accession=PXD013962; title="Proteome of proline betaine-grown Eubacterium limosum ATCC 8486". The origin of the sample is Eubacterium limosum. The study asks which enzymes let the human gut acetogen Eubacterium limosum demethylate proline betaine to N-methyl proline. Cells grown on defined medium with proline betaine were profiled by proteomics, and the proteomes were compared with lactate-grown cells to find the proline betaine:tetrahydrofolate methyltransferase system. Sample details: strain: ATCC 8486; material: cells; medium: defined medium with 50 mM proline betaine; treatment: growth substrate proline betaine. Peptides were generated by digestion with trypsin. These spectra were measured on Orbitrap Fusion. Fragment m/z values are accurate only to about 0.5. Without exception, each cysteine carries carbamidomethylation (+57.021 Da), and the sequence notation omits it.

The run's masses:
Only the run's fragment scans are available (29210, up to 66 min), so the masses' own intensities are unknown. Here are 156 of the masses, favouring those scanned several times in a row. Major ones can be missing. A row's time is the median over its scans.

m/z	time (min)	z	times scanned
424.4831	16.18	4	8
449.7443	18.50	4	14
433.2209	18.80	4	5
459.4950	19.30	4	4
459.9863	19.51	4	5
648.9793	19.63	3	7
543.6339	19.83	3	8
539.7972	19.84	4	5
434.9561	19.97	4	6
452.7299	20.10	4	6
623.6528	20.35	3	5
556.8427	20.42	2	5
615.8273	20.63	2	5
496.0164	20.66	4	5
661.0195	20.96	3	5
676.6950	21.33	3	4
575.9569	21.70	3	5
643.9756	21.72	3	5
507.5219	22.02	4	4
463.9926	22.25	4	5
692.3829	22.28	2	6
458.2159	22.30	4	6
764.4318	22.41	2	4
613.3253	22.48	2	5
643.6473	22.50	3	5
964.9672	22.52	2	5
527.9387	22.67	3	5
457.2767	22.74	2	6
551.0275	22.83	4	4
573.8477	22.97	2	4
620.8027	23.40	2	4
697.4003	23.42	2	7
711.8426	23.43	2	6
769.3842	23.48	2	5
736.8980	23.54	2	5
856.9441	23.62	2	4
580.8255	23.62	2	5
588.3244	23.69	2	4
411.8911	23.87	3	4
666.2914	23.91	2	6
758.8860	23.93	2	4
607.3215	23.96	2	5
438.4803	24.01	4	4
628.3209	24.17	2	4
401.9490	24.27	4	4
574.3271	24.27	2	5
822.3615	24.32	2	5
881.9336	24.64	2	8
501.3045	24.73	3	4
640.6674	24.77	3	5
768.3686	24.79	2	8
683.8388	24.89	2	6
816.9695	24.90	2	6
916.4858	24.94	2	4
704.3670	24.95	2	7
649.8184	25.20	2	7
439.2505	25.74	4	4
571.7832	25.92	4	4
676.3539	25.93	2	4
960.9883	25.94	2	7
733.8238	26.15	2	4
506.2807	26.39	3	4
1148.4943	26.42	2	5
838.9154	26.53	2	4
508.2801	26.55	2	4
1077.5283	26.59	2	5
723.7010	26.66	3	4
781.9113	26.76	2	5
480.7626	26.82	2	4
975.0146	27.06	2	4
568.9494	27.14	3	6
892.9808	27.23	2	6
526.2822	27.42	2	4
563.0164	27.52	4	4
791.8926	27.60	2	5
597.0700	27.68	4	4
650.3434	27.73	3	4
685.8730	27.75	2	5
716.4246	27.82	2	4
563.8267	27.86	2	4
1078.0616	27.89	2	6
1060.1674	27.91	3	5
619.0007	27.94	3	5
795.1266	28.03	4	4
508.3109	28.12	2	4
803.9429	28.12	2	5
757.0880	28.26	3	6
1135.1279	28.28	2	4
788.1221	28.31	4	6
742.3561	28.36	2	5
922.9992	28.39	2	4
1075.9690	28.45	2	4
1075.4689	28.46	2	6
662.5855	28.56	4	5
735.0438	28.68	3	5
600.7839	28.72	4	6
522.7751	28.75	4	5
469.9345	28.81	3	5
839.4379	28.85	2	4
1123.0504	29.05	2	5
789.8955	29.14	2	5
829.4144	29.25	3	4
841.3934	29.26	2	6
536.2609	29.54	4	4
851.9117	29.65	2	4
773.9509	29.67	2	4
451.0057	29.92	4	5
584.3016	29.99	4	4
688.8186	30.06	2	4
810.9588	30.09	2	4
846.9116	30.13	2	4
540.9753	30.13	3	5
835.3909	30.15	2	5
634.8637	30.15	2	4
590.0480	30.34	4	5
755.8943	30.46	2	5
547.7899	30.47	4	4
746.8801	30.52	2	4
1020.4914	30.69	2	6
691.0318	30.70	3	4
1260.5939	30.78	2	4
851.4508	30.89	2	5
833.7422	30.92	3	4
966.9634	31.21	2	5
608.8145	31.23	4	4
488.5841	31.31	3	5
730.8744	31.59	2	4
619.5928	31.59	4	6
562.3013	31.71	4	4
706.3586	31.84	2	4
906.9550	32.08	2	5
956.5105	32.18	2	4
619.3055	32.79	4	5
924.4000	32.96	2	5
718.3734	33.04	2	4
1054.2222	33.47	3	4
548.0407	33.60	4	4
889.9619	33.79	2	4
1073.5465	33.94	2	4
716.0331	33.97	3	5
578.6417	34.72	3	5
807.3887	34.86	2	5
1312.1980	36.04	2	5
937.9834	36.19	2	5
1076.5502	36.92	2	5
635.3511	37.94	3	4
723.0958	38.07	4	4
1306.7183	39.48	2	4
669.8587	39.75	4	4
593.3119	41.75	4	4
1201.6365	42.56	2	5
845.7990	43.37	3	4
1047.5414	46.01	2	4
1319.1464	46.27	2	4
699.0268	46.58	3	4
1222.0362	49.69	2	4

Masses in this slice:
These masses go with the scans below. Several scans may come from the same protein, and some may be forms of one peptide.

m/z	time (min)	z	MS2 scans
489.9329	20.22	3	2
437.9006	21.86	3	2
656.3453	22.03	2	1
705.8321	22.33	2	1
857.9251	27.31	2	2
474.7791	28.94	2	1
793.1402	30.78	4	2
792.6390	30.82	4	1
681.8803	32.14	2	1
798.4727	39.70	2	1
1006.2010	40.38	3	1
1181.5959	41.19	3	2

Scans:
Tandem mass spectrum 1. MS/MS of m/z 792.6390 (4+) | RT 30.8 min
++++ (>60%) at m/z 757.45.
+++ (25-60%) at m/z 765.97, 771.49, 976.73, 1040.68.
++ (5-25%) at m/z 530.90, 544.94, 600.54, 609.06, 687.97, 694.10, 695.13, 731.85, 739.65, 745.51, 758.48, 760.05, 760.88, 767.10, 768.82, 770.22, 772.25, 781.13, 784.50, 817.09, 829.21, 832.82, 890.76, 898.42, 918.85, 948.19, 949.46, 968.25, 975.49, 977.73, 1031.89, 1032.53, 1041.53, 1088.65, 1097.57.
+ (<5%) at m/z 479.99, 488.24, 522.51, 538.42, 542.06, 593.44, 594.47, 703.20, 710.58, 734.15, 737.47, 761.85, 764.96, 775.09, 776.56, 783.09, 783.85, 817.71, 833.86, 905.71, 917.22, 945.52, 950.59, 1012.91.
Ions assigned: 784.50 [y8] | 817.09 [y16^2] | 890.76 [y17^2 +F] | 948.19 [y18^2 +D] | 976.73 [y19^2 +G] | 1040.68 [y20^2 +Q] | 975.49 [b8] | 609.06 [b10^2 +LQ] | 768.82 [b13^2 +GDF] | 731.85 [y14^2 or y21^3]
Assignment: YFHWVGNALQGDFGNSYANNKPVGAEIAK
Posterior probability: 0.90

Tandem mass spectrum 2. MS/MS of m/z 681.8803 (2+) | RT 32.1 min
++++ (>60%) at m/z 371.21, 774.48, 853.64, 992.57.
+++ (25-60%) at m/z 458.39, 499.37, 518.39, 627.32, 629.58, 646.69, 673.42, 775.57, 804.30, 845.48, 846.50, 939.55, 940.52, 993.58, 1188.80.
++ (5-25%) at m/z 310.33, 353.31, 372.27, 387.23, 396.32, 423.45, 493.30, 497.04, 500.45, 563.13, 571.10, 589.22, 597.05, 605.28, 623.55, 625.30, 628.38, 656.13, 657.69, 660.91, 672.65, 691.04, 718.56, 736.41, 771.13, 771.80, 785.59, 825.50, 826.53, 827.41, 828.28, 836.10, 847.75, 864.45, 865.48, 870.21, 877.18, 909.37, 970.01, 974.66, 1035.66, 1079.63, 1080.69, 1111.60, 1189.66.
Ions assigned: 499.37 [y4] | 627.32 [y5 +Q] | 774.48 [y6 +F] | 845.48 [y7 +A] | 423.45 [y7^2] | 992.57 [y8 +F] | 497.04 [y8^2] | 1079.63 [y9 +S] | 597.05 [y10^2 +I] | 518.39 [b5] | 736.41 [b7 +AF] | 864.45 [b8 +Q] | 1188.80 [b11 +QPV] | 353.31 [y3-H2O or b4-H2O] | 371.21 [b4 or y3] | 500.45 [y4 13C] | 628.38 [y5 13C] | 775.57 [y6 13C] | 865.48 [b8 13C] | 993.58 [y8 13C] | 1189.66 [b11 13C]
Assignment: LGISFAFQQPVR
Posterior probability: 0.99

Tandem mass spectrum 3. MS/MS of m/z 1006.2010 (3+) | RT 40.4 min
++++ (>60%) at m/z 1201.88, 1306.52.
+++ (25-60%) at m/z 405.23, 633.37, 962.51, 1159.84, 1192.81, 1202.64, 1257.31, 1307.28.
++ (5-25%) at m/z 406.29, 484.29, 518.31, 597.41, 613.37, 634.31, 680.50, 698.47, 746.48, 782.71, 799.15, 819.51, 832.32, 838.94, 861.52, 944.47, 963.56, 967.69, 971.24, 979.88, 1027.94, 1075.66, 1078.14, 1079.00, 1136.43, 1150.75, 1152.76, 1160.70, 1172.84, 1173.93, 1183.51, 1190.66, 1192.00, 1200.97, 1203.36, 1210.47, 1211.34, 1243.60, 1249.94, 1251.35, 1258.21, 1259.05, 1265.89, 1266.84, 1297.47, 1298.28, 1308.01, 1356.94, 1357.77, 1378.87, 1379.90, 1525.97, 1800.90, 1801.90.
Ions assigned: 405.23 [y3 +TER] | 518.31 [y4 +I] | 633.37 [y5 +D] | 746.48 [y6 +L] | 861.52 [y7 +D] | 962.51 [y8 +T] | 1075.66 [y9 +I] | 1190.66 [y10 +D] | 819.51 [y14^2] | 1159.84 [y21^2] | 1210.47 [y22^2 +T] | 1266.84 [y23^2 +L] | 484.29 [b5] | 597.41 [b6 +L] | 698.47 [b7 +T] | 967.69 [b10 +PTA] | 1152.76 [b12 +GQ] | 1265.89 [b13 +I] | 1378.87 [b14 +L] | 1525.97 [b15 +F] | 971.24 [b19^2] | 1027.94 [b20^2 +I] | 1078.14 [b21^2 +T] | 1249.94 [b24^2 +DLD] | 1306.52 [b25^2 +I] | 1356.94 [b26^2 +T] | 944.47 [y8-H2O] | 1150.75 [y21-H2O^2] | 680.50 [b7-H2O] | 1297.47 [b25-H2O^2] | 406.29 [y3 13C] | 634.31 [y5 13C] | 963.56 [y8 13C] | 1379.90 [b14 13C]
Assignment: IISGILTPTAGQILFDGQDITDLDITER as its M+1 isotope
Posterior probability: 0.99

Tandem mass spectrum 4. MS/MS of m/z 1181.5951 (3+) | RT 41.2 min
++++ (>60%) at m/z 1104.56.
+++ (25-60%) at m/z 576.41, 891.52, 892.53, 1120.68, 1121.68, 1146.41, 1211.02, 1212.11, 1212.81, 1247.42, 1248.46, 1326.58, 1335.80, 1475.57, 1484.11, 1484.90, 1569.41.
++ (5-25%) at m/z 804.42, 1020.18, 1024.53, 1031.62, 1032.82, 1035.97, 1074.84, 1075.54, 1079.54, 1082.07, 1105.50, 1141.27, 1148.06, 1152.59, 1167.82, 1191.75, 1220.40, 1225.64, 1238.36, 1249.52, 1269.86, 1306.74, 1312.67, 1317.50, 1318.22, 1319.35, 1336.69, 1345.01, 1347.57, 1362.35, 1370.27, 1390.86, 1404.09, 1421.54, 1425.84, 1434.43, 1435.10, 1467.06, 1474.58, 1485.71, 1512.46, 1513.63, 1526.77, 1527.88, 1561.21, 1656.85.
Ions assigned: 576.41 [y5] | 804.42 [y7 +EV] | 891.52 [y8 +S] | 1526.77 [y13] | 1104.56 [y19^2] | 1148.06 [y20^2 +S] | 1212.11 [y22^2 +AG] | 1247.42 [y23^2 +A] | 1347.57 [y25^2 +SL] | 1120.68 [b11] | 1191.75 [b12 +A] | 1335.80 [b14 +GS] | 1370.27 [b26^2] | 1435.10 [b27^2 +E] | 1484.11 [b28^2 +V] | 1569.41 [b30^2 +GL] | 1031.62 [b10-H2O] | 1425.84 [b27-H2O^2] | 1475.57 [b28-H2O^2] | 892.53 [y8 13C] | 1336.69 [b14 13C] | 1527.88 [y13 13C]
Assignment: GITVHDLISLAAGSPLN[Deamidated]QVEACQYLSEVGLCAR
Posterior probability: 0.45
Next best: GITVHDLISLAAGSPLNQVEACQ[Deamidated]YLSEVGLCAR 0.30; GITVHDLISLAAGSPLNQ[Deamidated]VEACQYLSEVGLCAR 0.20
The fragments leave the site open.

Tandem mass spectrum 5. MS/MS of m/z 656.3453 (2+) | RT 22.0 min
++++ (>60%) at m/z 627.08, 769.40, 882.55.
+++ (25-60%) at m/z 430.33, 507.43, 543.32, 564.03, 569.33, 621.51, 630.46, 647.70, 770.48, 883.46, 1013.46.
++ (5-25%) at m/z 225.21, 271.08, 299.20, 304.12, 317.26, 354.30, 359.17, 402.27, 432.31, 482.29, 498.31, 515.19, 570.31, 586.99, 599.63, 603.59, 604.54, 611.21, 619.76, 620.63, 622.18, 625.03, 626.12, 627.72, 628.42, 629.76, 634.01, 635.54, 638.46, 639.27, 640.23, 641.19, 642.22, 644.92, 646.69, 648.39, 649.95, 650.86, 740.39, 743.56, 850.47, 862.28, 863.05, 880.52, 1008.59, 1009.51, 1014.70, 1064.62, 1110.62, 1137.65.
Ions assigned: 304.12 [y2 +ER] | 432.31 [y3 +Q] | 569.33 [y4 +H] | 769.40 [y6 +IS] | 882.55 [y7 +I] | 1013.46 [y8 +M] | 507.43 [y8^2] | 564.03 [y9^2 +I] | 599.63 [y10^2 +A] | 299.20 [b4] | 430.33 [b5 +M] | 543.32 [b6 +I] | 743.56 [b8 +IS] | 880.52 [b9 +H] | 1008.59 [b10 +Q] | 1137.65 [b11 +E] | 638.46 [b7-H2O] | 402.27 [a5] | 647.70 [precursor-H2O^2] | 570.31 [y4 13C] | 770.48 [y6 13C] | 883.46 [y7 13C]
Assignment: GGAIMIISHQER
Posterior probability: 0.99

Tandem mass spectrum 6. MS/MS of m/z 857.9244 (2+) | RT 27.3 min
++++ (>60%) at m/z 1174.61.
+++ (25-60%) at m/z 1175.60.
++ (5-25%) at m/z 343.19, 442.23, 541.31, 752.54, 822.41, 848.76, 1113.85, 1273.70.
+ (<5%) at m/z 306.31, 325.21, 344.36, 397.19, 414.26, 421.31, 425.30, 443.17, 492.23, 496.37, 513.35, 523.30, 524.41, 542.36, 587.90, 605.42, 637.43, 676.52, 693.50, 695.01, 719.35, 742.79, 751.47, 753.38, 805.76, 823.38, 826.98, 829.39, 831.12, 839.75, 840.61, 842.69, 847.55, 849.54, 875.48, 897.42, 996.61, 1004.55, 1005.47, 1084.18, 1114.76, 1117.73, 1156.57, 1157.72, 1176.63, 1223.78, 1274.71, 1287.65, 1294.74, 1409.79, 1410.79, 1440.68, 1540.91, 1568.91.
Ions assigned: 306.31 [y2 +MR] | 492.23 [y4 +AD] | 719.35 [y6 +NI] | 1174.61 [y10] | 587.90 [y10^2] | 1273.70 [y11 +V] | 751.47 [y13^2 +EV] | 343.19 [b3 +VNE] | 442.23 [b4 +V] | 541.31 [b5 +V] | 1409.79 [b13] | 325.21 [b3-H2O] | 425.30 [b4-NH3] | 523.30 [b5-H2O] | 524.41 [b5-NH3] | 513.35 [a5] | 443.17 [b4 13C] | 542.36 [b5 13C] | 1175.60 [y10 13C] | 1274.71 [y11 13C] | 1410.79 [b13 13C]
Assignment: VNEVVPTEQNIADMR
Posterior probability: 0.99

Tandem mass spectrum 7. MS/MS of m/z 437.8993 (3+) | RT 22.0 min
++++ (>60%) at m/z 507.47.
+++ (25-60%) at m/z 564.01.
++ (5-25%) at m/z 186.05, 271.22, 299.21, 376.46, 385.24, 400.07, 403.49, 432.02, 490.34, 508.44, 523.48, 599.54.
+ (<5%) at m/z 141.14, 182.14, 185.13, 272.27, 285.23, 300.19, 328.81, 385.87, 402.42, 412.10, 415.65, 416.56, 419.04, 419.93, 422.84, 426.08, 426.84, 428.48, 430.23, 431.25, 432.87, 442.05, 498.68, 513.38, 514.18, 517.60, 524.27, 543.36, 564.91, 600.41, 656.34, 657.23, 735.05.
The same neutral mass as scan 5, at another charge and at about the same time. Recurring here: that scan's b4, b5, b6, y8^2, y9^2 and y10^2.
Ions assigned: 285.23 [y4^2] | 385.24 [y6^2 +IS] | 507.47 [y8^2 +MI] | 564.01 [y9^2 +I] | 599.54 [y10^2 +A] | 400.07 [y10^3] | 186.05 [b3 +GGA] | 299.21 [b4 +I] | 430.23 [b5 +M] | 543.36 [b6 +I] | 271.22 [a4] | 431.25 [b5 13C]
Assignment: GGAIMIISHQER
Posterior probability: 0.99

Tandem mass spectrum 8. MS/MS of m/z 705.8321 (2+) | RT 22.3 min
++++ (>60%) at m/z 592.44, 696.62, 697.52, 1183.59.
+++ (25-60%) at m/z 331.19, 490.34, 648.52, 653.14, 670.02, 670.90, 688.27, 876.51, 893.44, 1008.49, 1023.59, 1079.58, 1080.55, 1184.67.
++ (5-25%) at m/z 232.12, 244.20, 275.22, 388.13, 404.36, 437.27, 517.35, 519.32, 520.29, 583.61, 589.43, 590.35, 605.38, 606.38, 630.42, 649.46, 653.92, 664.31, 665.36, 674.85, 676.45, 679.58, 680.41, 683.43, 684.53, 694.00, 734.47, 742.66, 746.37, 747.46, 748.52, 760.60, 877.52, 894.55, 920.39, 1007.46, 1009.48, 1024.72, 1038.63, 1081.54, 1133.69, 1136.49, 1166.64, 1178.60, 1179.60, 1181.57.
Ions assigned: 275.22 [y2 +KK] | 404.36 [y3 +E] | 519.32 [y4 +D] | 648.52 [y5 +E] | 747.46 [y6 +V] | 876.51 [y7 +E] | 1023.59 [y8 +F] | 1183.59 [y9 +C] | 592.44 [y9^2] | 388.13 [b3 +NIC] | 664.31 [b5 +FE] | 1007.46 [b8 +VED] | 1136.49 [b9 +E] | 517.35 [b4-H2O] | 746.37 [b6-NH3] | 696.62 [precursor-H2O^2] | 520.29 [y4 13C] | 649.46 [y5 13C] | 748.52 [y6 13C] | 877.52 [y7 13C] | 1024.72 [y8 13C] | 1184.67 [y9 13C]
Assignment: NICFEVEDEKK
Posterior probability: 0.99

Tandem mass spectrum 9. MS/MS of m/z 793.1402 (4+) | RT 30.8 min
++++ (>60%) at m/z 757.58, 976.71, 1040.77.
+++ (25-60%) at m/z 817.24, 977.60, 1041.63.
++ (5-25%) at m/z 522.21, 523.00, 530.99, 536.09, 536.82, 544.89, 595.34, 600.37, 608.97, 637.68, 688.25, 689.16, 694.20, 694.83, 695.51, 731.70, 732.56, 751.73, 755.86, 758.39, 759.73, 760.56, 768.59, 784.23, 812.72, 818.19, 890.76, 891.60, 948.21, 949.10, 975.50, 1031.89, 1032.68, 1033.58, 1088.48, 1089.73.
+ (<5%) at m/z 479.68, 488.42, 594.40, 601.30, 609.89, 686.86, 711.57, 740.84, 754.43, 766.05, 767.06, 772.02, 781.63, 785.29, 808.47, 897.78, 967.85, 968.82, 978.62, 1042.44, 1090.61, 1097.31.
Ions assigned: 530.99 [y5] | 784.23 [y8 +PVG] | 817.24 [y16^2] | 890.76 [y17^2 +F] | 948.21 [y18^2 +D] | 976.71 [y19^2 +G] | 1040.77 [y20^2 +Q] | 694.20 [y20^3] | 975.50 [b8] | 1088.48 [b9 +L] | 608.97 [b10^2 +Q] | 694.83 [b12^2 +GD] | 768.59 [b13^2 +F] | 544.89 [b9^2 or y16^3] | 731.70 [y14^2 or y21^3] | 785.29 [y8 13C]
Assignment: YFHWVGNALQGDFGNSYANNKPVGAEIAK as its M+2 isotope
Posterior probability: 0.85
Next best: something else 0.15

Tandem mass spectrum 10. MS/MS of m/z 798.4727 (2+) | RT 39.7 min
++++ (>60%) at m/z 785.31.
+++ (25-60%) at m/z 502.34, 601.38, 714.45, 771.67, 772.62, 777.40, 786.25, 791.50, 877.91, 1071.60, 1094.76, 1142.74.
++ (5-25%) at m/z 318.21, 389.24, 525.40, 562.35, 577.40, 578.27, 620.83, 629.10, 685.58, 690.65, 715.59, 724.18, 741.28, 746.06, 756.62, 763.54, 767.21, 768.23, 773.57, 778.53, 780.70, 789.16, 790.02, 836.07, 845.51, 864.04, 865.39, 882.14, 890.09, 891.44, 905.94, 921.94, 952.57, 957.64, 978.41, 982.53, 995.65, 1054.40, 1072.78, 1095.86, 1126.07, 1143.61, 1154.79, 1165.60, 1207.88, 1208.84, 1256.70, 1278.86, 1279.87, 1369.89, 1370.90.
Ions assigned: 318.21 [y3 +NGK] | 389.24 [y4 +A] | 502.34 [y5 +L] | 601.38 [y6 +V] | 714.45 [y7 +I] | 1071.60 [y10 +DEI] | 1142.74 [y11 +A] | 1369.89 [y13 +NI] | 685.58 [y13^2] | 525.40 [b5] | 995.65 [b9] | 1094.76 [b10 +V] | 1207.88 [b11 +L] | 1278.86 [b12 +A] | 865.39 [b8-NH3] | 715.59 [y7 13C] | 1072.78 [y10 13C] | 1095.86 [b10 13C] | 1143.61 [y11 13C] | 1279.87 [b12 13C] | 1370.90 [y13 13C]
Assignment: ILNIADEIIVLANGK
Posterior probability: 0.99

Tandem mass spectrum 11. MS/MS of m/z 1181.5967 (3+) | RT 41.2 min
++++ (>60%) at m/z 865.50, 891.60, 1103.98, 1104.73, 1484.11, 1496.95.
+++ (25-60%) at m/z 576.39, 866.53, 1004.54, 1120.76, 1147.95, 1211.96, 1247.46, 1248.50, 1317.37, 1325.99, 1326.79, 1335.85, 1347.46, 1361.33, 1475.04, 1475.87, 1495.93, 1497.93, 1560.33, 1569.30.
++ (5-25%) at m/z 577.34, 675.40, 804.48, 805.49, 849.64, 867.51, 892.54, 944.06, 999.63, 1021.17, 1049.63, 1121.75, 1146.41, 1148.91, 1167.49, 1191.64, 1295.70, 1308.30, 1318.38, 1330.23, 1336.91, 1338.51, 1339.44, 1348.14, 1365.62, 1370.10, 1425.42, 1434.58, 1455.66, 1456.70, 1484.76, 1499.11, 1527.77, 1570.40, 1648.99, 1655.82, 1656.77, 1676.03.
Ions assigned: 576.39 [y5] | 675.40 [y6 +V] | 804.48 [y7 +E] | 891.60 [y8 +S] | 1004.54 [y9 +L] | 1295.70 [y11 +QY] | 1455.66 [y12 +C] | 1655.82 [y14 +EA] | 999.63 [y17^2 +N[Deamidated]QV] | 1104.73 [y19^2 +PL] | 1147.95 [y20^2 +S] | 1211.96 [y22^2 +AG] | 1247.46 [y23^2 +A] | 1347.46 [y25^2 +SL] | 849.64 [b8] | 1049.63 [b10 +SL] | 1120.76 [b11 +A] | 1191.64 [b12 +A] | 1335.85 [b14 +GS] | 1326.79 [b25^2] | 1370.10 [b26^2 +S] | 1484.11 [b28^2 +EV] | 1569.30 [b30^2 +GL] | 1361.33 [b26-H2O^2] | 1676.03 [b32-H2O^2] | 577.34 [y5 13C] | 892.54 [y8 13C] | 1121.75 [b11 13C] | 1336.91 [b14 13C] | 1456.70 [y12 13C] | 1656.77 [y14 13C]
Assignment: GITVHDLISLAAGSPLN[Deamidated]QVEACQYLSEVGLCAR
Posterior probability: 0.30
Next best: GITVHDLISLAAGSPLNQVEACQYLSEVGLCAR as its M+1 isotope 0.25; GITVHDLISLAAGSPLNQVEACQ[Deamidated]YLSEVGLCAR 0.25; GITVHDLISLAAGSPLNQ[Deamidated]VEACQYLSEVGLCAR 0.10
A deamidated peptide is hard to tell from a heavier isotope of the unmodified one.

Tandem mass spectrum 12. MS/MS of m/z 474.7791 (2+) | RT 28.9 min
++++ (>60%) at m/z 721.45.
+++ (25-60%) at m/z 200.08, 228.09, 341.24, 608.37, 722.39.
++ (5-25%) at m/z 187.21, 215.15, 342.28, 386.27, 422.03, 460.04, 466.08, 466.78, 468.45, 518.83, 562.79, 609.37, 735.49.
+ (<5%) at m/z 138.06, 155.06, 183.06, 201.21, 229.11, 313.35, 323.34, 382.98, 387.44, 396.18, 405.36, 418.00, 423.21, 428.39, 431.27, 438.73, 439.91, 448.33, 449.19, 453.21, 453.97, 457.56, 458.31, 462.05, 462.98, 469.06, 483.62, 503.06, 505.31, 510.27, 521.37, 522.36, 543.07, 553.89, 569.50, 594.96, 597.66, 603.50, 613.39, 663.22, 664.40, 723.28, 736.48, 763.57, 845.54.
Ions assigned: 521.37 [y4] | 608.37 [y5 +S] | 721.45 [y6 +I] | 228.09 [b2 +NL] | 341.24 [b3 +I] | 428.39 [b4 +S] | 510.27 [b5-NH3] | 200.08 [a2] | 466.08 [precursor-H2O^2] | 609.37 [y5 13C] | 722.39 [y6 13C]
Assignment: NLISVFQK
Posterior probability: 0.99

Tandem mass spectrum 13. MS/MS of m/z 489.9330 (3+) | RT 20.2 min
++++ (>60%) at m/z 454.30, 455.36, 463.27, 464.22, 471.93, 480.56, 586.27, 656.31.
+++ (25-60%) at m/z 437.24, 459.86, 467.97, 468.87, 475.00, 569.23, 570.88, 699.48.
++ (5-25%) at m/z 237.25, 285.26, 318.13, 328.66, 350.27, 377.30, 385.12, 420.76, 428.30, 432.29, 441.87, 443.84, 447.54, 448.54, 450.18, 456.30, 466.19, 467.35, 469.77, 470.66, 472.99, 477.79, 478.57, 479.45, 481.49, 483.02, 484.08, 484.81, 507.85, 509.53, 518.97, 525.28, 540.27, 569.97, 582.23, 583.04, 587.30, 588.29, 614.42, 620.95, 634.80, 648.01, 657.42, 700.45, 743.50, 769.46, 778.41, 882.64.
Compared with scan 7, this peptide measures about 156.10 Da heavier. Recurring here: scan 7's y6^2. Shifted by that mass: scan 7's b4 to 455.36 (b5 here), b5 to 586.27 (b6 here), b6 to 699.48 (b7 here).
Ions assigned: 432.29 [y3 +QER] | 569.23 [y4 +H] | 656.31 [y5 +S] | 769.46 [y6 +I] | 385.12 [y6^2] | 882.64 [y7 +I] | 455.36 [b5] | 586.27 [b6 +M] | 699.48 [b7 +I] | 350.27 [b7^2] | 450.18 [b9^2 +IS] | 518.97 [b10^2 +H] | 437.24 [b5-H2O] | 484.08 [precursor-H2O^3] | 456.30 [b5 13C] | 587.30 [b6 13C] | 657.42 [y5 13C] | 700.45 [b7 13C]
Assignment: RGGAIMIISHQER
Posterior probability: 0.99

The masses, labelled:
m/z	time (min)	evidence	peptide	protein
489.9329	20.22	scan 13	RGGAIMIISHQER	ABC transporter ATP-binding protein (A0AAC9QR59)
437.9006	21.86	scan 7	GGAIMIISHQER	ABC transporter ATP-binding protein (A0AAC9QR59)
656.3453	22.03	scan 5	GGAIMIISHQER	ABC transporter ATP-binding protein (A0AAC9QR59)
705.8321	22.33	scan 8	NICFEVEDEKK	ABC transporter ATP-binding protein (A0AAC9QR59)
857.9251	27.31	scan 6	VNEVVPTEQNIADMR	ABC transporter permease subunit (A0ABT5ULS7)
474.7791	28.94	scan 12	NLISVFQK	ABC transporter ATP-binding protein (A0AAC9QR59)
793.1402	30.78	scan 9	YFHWVGNALQGDFGNSYANNKPVGAEIAK as its M+2 isotope	ABC transporter permease subunit (A0ABT5ULS7)
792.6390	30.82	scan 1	YFHWVGNALQGDFGNSYANNKPVGAEIAK	ABC transporter permease subunit (A0ABT5ULS7)
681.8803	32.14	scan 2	LGISFAFQQPVR	ABC transporter ATP-binding protein (A0AAC9QR59)
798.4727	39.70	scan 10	ILNIADEIIVLANGK	ABC transporter ATP-binding protein (A0AAC9QR59)
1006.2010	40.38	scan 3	IISGILTPTAGQILFDGQDITDLDITER as its M+1 isotope	ABC transporter ATP-binding protein (A0AAC9QR59)
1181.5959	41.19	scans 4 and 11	GITVHDLISLAAGSPLN[Deamidated]QVEACQYLSEVGLCAR (site uncertain)	ABC transporter ATP-binding protein (A0AAC9QR59)

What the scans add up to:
- Scans 1, 6 and 9: 2 peptides of ABC transporter permease subunit (PTZ04_06370, A0ABT5ULS7). These scans cover residues 41-55 and 68-96 of its 309 residues.
- Scans 2, 3, 4, 5, 7, 8, 10, 11, 12 and 13: 8 peptides of ABC transporter ATP-binding protein (B2M23_00710, A0AAC9QR59). These scans cover residues 6-16, 48-75, 78-89, 92-124, 172-179 and 184-211 of its 240 residues.